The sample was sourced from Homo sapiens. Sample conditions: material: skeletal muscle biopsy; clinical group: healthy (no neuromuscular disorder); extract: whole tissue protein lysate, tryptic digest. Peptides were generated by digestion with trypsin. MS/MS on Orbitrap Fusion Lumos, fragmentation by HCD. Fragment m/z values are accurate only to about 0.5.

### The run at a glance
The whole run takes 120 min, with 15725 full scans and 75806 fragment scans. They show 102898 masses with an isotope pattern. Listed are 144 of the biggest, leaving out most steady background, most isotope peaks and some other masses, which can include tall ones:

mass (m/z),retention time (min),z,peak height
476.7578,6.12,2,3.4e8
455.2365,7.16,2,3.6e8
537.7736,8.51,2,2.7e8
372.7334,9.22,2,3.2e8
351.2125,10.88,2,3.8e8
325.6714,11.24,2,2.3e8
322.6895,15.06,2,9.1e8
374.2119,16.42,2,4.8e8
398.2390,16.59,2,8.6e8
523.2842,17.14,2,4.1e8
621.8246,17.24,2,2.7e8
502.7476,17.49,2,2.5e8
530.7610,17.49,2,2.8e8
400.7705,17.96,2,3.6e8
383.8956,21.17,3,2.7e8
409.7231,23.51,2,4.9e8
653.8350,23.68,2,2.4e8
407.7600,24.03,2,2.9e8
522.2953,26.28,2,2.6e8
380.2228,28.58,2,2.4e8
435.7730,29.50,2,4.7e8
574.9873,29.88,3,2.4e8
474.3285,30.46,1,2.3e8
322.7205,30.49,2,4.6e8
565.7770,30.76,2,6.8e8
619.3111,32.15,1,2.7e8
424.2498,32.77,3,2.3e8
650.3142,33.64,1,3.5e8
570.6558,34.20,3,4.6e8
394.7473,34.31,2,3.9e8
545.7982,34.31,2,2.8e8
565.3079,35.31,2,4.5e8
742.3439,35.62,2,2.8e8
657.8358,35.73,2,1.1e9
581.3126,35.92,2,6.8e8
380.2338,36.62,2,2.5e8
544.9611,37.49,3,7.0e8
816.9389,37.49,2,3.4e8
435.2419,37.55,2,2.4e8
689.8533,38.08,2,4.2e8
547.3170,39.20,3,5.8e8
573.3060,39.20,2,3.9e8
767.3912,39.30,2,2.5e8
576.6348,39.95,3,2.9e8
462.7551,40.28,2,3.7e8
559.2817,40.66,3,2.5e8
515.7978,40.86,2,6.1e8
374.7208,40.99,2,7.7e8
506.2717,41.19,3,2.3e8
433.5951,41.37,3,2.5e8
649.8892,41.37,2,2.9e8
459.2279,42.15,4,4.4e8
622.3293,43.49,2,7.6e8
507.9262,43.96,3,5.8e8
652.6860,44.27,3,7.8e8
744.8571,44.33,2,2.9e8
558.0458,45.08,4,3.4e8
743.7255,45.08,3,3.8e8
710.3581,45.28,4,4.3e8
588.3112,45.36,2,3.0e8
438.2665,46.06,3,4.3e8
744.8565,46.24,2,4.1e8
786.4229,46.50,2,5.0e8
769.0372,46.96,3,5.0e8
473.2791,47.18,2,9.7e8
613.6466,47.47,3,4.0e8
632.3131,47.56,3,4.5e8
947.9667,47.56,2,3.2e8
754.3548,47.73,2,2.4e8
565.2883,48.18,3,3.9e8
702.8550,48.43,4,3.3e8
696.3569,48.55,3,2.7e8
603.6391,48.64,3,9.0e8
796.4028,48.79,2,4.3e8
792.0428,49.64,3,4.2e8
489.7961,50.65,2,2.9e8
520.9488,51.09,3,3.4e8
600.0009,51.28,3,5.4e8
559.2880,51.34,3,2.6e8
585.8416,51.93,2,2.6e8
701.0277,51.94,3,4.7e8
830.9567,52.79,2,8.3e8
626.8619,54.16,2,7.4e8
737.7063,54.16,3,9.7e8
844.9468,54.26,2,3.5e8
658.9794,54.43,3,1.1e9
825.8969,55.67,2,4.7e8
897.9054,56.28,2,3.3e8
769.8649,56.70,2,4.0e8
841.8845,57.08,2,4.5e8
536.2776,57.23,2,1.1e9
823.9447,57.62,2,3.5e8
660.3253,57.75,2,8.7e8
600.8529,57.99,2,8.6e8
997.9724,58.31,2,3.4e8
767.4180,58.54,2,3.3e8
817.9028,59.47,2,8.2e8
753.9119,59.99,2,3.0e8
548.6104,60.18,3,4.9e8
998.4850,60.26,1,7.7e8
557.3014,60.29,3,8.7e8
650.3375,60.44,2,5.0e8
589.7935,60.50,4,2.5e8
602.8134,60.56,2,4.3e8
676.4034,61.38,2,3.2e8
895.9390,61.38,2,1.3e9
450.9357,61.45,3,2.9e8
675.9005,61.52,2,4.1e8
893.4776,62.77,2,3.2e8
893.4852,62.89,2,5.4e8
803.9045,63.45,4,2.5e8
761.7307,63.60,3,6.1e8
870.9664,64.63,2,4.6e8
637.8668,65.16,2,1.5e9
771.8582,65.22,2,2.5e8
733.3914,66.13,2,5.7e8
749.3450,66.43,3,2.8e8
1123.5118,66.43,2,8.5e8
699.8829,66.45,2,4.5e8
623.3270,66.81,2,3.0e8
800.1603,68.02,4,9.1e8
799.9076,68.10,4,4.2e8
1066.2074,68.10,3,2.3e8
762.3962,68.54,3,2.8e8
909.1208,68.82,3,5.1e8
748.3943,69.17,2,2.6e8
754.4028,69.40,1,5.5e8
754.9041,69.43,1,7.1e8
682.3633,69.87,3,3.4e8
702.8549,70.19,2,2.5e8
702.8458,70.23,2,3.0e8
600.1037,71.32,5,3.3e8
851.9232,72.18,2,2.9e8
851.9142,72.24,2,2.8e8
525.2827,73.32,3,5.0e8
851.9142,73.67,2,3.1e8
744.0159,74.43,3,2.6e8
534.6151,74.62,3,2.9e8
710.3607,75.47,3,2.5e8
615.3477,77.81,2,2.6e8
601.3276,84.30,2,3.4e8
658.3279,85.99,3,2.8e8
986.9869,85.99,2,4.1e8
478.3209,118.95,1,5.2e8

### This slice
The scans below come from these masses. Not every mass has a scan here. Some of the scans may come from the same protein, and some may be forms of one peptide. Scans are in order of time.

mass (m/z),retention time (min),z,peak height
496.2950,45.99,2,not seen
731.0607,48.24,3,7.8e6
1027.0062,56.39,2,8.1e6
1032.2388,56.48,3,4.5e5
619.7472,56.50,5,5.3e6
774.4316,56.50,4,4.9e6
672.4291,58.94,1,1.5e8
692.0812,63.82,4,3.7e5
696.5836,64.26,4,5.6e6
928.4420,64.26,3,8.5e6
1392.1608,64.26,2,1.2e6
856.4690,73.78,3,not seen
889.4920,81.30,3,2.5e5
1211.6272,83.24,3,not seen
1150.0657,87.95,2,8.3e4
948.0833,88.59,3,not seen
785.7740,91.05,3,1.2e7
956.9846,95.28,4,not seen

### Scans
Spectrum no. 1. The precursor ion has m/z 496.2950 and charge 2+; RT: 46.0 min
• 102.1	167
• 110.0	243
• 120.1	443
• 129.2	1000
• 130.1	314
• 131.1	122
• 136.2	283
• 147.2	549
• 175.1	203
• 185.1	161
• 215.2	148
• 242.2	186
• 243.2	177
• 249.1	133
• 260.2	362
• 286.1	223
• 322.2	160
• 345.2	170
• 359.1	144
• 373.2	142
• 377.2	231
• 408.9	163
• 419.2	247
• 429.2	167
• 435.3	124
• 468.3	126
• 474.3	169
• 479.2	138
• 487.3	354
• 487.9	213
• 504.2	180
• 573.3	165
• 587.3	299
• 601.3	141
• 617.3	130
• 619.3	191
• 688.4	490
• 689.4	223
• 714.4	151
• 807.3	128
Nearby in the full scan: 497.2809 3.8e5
Ions assigned: y1 147.2, y2 260.2, y3 373.2, y5 573.3, y6 688.4, y7++ 408.9, b3 419.2, b5 619.3, y1-H2O 129.2, y2-H2O 242.2, b2-H2O 286.1, b5-H2O 601.3, b6-H2O 714.4, prec-H2O++ 487.3, Imm-F 120.1, y6 isotope 689.4
Peptide candidates:
1. [+27.9949]-FKDTVILK, 90%

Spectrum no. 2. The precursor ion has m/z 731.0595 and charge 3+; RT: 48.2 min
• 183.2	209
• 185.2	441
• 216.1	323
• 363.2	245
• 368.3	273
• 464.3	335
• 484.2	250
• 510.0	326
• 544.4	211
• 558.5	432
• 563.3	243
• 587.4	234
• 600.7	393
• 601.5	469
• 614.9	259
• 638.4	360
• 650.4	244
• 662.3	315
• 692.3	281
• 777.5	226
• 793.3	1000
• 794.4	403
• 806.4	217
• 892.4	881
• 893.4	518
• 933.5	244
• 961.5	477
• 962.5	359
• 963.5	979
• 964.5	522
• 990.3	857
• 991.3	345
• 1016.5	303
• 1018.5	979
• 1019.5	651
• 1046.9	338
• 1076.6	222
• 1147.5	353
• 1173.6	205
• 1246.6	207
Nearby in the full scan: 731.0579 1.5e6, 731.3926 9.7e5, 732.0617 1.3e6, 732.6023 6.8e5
Ions assigned: y3 363.2, y4 464.3, y5 563.3, y6 692.3, y7 793.3, y8 892.4, y9 963.5, y10 1076.6, y11 1173.6, y11++ 587.4, y15++ 777.5, y19++ 990.3, y20++ 1046.9, b4 484.2, b6 638.4, b7++ 368.3, b9 961.5, b10 1018.5, b10++ 510.0, b11++ 558.5, b12++ 614.9, b13++ 650.4, a2 185.2, a9 933.5, y16++ or b16-NH3++ 806.4, y7 isotope 794.4, y8 isotope 893.4, b9 isotope 962.5, y9 isotope 964.5, b10 isotope 1019.5
Peptide candidates:
1. VLDRPGPPEGPLAVTEVTSEK, 99%

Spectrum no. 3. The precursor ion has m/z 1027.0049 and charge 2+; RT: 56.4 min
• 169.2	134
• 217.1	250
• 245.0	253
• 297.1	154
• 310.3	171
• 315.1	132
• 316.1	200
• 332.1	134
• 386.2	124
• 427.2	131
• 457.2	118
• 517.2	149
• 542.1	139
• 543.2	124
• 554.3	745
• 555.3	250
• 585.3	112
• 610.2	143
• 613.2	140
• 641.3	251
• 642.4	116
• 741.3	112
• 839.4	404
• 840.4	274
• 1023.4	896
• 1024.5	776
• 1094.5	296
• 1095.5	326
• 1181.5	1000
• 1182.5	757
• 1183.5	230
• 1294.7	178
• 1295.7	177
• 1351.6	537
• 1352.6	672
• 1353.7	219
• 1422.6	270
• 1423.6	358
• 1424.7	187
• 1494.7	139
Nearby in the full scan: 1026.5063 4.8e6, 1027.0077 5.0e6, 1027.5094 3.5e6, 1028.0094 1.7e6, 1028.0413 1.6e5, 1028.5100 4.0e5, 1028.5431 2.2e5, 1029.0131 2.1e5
Ions assigned: y2 310.3, y3 457.2, y4 554.3, y5 641.3, y7 839.4, y9 1023.4, y10 1094.5, y11 1181.5, y12 1294.7, y13 1351.6, y14 1422.6, b2 245.0, b3 316.1, b4-H2O 427.2, b5-H2O 542.1, b6-H2O 613.2, b8-H2O 741.3, a2 217.1, y4 isotope 555.3, y5 isotope 642.4, y7 isotope 840.4, y11 isotope 1182.5, y12 isotope 1295.7
Peptide candidates:
1. IMAEN[+0.9840]AAGISAPSPTSPFYK, 35%
2. IMAENAAGISAPSPTSPFYK isolated at M+1, 10%

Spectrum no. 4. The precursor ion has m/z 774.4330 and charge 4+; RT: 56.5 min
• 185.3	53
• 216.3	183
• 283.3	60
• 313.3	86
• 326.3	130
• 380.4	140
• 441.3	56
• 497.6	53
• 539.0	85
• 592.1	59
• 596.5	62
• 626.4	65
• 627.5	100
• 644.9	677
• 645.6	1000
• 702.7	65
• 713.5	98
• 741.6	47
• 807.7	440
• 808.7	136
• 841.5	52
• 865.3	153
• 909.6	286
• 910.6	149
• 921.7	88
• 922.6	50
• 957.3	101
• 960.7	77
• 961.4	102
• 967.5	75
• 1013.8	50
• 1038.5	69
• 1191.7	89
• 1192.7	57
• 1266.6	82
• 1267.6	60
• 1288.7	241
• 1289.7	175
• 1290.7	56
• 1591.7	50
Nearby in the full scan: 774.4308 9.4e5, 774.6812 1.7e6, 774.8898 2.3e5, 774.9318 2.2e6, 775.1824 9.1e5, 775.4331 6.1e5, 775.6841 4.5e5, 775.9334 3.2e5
Ions assigned: y6 713.5, y8 909.6, y11++ 596.5, y12 1288.7, y12++ 644.9, y13++ 702.7, y15++ 807.7, y16++ 865.3, y17++ 921.7, y18++ 957.3, y19++ 1013.8, y27+++ 960.7, b2 216.3, b8 841.5, b11++ 592.1, b12++ 627.5, b14++ 741.6, b3 or b6++ 313.3, y15+++ or y10-H2O++ 539.0, y11 or b23++ 1191.7, y8 isotope 910.6, y12 isotope 1289.7
Peptide candidates:
1. SKPSKPSEPMLALDPIDPPGKPVPLNITR, 90%

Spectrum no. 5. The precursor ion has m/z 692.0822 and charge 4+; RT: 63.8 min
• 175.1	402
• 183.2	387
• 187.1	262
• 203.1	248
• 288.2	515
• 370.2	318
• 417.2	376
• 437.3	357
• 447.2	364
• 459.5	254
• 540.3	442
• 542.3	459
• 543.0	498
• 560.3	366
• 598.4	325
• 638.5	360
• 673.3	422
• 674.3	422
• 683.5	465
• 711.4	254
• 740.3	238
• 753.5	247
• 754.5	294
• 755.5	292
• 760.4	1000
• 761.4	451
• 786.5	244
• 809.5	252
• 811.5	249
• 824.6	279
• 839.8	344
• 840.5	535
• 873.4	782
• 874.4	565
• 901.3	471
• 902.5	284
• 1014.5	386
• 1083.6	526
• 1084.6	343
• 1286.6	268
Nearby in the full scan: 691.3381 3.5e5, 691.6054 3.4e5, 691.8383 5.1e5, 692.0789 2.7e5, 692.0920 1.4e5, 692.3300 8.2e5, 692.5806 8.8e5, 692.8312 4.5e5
Ions assigned: y1 175.1, y4 540.3, y6 760.4, y7 873.4, y7++ 437.3, y9 1083.6, y9++ 542.3, y16++ 839.8, y16+++ 560.3, y19+++ 711.4, y20+++ 740.3, y22+++ 811.5, b2 203.1, y6 isotope 761.4, y7 isotope 874.4, y9 isotope 1084.6
Peptide candidates:
1. DSMTISWHEPLSD[-18.0106]GGSPILGYHVER, 20%
2. DSMTISWHEPLSDGGS[-18.0106]PILGYHVER, 5%
3. DSMTISWHEPLS[-18.0106]DGGSPILGYHVER, 5%

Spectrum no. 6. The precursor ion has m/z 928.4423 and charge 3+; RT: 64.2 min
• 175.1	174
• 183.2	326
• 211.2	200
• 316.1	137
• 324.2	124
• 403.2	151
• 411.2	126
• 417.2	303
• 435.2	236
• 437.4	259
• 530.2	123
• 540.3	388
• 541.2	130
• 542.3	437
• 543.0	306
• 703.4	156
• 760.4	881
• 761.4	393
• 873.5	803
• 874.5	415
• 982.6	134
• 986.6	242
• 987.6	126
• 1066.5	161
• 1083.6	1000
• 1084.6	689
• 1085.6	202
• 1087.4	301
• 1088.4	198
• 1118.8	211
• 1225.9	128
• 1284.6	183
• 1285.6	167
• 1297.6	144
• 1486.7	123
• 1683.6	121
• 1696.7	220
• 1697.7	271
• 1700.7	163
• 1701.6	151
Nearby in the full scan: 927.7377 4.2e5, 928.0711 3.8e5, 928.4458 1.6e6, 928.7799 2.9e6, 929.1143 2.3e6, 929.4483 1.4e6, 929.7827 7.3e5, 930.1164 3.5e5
Ions assigned: y1 175.1, y3 403.2, y4 540.3, y5 703.4, y6 760.4, y7 873.5, y7++ 437.4, y8 986.6, y9 1083.6, y9++ 542.3, y12 1284.6, y14 1486.7, y16 1696.7, y20++ 1118.8, y22++ 1225.9, b4 435.2, b7++ 411.2, b9 1087.4, b11 1297.6, b16 1700.7, b3-H2O 316.1, b4-H2O 417.2, b5-H2O 530.2, y4 isotope 541.2, y6 isotope 761.4, y7 isotope 874.5, y8 isotope 987.6, y9 isotope 1084.6, b9 isotope 1088.4, y12 isotope 1285.6, y16 isotope 1697.7, b16 isotope 1701.6
Peptide candidates:
1. DSMTISWHEPLSDGGSPILGYHVER, 99%

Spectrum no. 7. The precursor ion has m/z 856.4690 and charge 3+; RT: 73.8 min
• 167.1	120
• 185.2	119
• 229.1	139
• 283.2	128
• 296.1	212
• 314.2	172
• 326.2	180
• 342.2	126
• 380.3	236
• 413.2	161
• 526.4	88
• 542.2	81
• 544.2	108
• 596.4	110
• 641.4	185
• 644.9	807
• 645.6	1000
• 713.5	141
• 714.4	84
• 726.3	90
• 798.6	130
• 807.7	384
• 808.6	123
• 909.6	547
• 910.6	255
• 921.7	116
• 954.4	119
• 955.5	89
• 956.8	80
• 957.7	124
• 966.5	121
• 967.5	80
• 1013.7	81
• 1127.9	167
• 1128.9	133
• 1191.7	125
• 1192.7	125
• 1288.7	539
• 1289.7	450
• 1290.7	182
Against scan 4, the neutral mass is about 527.32 Da lighter. Shared peaks include scan 4's y6, y8, y11++, y12, y12++, y15++, y17++ and y19++. Shifted by that mass: that scan's b8 to 314.2 (b3 here).
Ions assigned: y6 713.5, y8 909.6, y11 1191.7, y11++ 596.4, y12 1288.7, y12++ 644.9, y15++ 807.7, y17++ 921.7, y18++ 956.8, y19++ 1013.7, y21++ 1127.9, b2 185.2, b3 314.2, b5 542.2, b7 726.3, b9 954.4, b10++ 526.4, y15-H2O++ 798.6, b2-H2O 167.1, b3-H2O 296.1, y6 isotope 714.4, y8 isotope 910.6, b9 isotope 955.5, y12 isotope 1289.7
Peptide candidates:
1. PSEPMLALDPIDPPGKPVPLNITR, 90%

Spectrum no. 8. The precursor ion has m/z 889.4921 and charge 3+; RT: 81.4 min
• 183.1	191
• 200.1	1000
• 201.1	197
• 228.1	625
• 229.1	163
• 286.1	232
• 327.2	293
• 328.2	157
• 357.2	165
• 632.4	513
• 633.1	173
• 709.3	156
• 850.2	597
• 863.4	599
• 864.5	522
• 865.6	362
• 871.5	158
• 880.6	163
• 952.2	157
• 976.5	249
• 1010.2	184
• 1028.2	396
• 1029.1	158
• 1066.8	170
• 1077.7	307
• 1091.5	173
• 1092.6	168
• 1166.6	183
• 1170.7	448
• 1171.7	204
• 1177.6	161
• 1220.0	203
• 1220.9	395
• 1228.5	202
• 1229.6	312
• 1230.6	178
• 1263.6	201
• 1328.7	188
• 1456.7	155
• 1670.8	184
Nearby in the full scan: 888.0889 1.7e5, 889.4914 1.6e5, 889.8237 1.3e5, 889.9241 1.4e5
Ions assigned: y3 357.2, y7 709.3, y9 863.4, y10 976.5, y11 1091.5, y12 1228.5, y14 1456.7, y16 1670.8, y21++ 1077.7, y23++ 1170.7, y24++ 1220.0, b2 228.1, b3 327.2, a2 200.1, y20++ or b20++ 1028.2
Peptide candidates:
1. NIVGEVGDVITIQ[+0.9840]VHDIPGPPTGPIK, 55%

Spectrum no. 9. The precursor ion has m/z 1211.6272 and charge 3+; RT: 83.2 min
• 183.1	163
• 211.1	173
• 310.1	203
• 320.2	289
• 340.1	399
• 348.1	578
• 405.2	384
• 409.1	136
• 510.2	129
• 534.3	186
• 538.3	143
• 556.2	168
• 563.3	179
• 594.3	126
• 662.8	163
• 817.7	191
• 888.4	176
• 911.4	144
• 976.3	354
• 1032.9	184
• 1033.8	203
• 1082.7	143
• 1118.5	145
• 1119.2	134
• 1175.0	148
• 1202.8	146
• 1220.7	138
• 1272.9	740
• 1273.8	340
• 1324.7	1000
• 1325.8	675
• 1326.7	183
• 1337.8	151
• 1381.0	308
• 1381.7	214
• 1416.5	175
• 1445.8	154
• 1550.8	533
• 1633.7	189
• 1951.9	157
Ions assigned: y5 563.3, y8 888.4, y12 1324.7, y12++ 662.8, y15 1633.7, y15++ 817.7, y18++ 976.3, y19++ 1032.9, y20++ 1082.7, y21++ 1118.5, y22++ 1175.0, y24++ 1272.9, y26++ 1381.0, b3 348.1, b4 405.2, b5 534.3, a3 320.2, y12 isotope 1325.8
Peptide candidates:
1. [+27.9949]-YGVGEPLESEPVLAVNPYGPPDPPKNPEVTTITK, 35%

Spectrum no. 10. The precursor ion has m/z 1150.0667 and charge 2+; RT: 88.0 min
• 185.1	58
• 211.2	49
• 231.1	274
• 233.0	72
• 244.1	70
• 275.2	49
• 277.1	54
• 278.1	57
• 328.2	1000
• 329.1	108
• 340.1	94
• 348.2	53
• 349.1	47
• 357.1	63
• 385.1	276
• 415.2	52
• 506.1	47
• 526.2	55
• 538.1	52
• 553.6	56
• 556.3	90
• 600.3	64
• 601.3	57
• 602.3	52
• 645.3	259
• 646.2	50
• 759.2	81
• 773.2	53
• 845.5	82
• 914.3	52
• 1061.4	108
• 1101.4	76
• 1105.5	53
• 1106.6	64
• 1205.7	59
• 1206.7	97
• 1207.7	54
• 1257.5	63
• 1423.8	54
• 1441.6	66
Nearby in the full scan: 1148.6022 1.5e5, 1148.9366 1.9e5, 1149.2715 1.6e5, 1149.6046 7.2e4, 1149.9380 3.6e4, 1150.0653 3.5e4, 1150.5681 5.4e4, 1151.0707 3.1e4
Ions assigned: y2 231.1, y3 328.2, y4 385.1, y6 645.3, y7 759.2, b5 506.1, b8 845.5, b10 1061.4, b12 1257.5, b14 1441.6, b9-H2O 914.3, b14-H2O 1423.8, y6 isotope 646.2
Peptide candidates:
1. YGVGEPLESEPVLAVNPYGPPD, 90%

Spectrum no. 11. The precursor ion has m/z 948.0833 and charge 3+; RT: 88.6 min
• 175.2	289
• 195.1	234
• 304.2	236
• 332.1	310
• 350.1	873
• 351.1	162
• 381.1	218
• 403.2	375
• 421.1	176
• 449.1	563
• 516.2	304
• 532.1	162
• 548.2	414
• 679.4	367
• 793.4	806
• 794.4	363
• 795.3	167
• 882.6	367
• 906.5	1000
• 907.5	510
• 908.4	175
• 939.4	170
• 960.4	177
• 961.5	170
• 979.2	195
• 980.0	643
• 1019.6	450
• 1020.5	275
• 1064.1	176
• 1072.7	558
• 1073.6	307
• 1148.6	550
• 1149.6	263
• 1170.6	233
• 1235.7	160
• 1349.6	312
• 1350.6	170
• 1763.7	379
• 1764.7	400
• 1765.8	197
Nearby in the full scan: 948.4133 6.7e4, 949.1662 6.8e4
Ions assigned: y1 175.2, y2 304.2, y3 403.2, y4 516.2, y5 679.4, y6 793.4, y7 906.5, y8 1019.6, y9 1148.6, y10 1235.7, y12 1349.6, y16 1763.7, y16++ 882.6, y18++ 979.2, y19++ 1072.7, b3 350.1, b4 449.1, b5 548.2, b3-H2O 332.1, a4 421.1, b3 isotope 351.1, y6 isotope 794.4, y7 isotope 907.5, y8 isotope 1020.5, y9 isotope 1149.6, y12 isotope 1350.6, y16 isotope 1764.7
Peptide candidates:
1. DSM[+15.9949]VVC[+47.9847]WGHPDSDGGSEIINYIVER, 90%

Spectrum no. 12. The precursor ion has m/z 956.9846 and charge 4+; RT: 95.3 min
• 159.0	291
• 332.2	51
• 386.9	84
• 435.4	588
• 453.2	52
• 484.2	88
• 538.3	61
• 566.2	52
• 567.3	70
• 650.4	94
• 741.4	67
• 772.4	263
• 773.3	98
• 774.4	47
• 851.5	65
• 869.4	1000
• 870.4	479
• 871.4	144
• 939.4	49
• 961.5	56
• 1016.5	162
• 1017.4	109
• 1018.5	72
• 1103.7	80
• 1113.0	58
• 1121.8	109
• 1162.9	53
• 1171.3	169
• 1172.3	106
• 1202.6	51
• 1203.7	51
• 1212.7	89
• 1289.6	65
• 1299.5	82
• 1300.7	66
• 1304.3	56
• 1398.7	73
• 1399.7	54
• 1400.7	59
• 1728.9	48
Ions assigned: no assignments
Peptide candidates: unknown

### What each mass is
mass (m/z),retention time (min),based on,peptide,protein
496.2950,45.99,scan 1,[+27.9949]-FKDTVILK,TTN
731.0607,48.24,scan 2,VLDRPGPPEGPLAVTEVTSEK,TTN
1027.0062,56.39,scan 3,IMAEN[+0.9840]AAGISAPSPTSPFYK (only a guess),"TTN, if the peptide is right"
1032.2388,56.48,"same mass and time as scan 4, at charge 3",SKPSKPSEPMLALDPIDPPGKPVPLNITR,TTN
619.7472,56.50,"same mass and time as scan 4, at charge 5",SKPSKPSEPMLALDPIDPPGKPVPLNITR,TTN
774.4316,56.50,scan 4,SKPSKPSEPMLALDPIDPPGKPVPLNITR,TTN
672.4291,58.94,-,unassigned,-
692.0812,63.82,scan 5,DSMTISWHEPLSD[-18.0106]GGSPILGYHVER (only a guess),"TTN, if the peptide is right"
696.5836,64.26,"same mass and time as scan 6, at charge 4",DSMTISWHEPLSDGGSPILGYHVER,TTN
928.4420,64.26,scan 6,DSMTISWHEPLSDGGSPILGYHVER,TTN
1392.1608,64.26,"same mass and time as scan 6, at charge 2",DSMTISWHEPLSDGGSPILGYHVER,TTN
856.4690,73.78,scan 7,PSEPMLALDPIDPPGKPVPLNITR,TTN
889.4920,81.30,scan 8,NIVGEVGDVITIQ[+0.9840]VHDIPGPPTGPIK (uncertain),"TTN, if the peptide is right"
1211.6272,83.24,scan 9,[+27.9949]-YGVGEPLESEPVLAVNPYGPPDPPKNPEVTTITK (only a guess),"TTN, if the peptide is right"
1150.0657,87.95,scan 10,YGVGEPLESEPVLAVNPYGPPD,TTN
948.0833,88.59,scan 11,DSM[+15.9949]VVC[+47.9847]WGHPDSDGGSEIINYIVER,TTN
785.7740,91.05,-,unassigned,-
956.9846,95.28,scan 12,unassigned,-

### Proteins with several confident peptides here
- Scans 1, 2, 4, 6, 7, 10 and 11: 7 peptides of Titin (TTN, Q8WZ42). These scans cover residues 22200-22224, 22269-22297, 22394-22401, 22478-22498, 22562-22583 and 22596-22620 of its 34350 residues. Scans 3, 5, 8 and 9 may belong here too.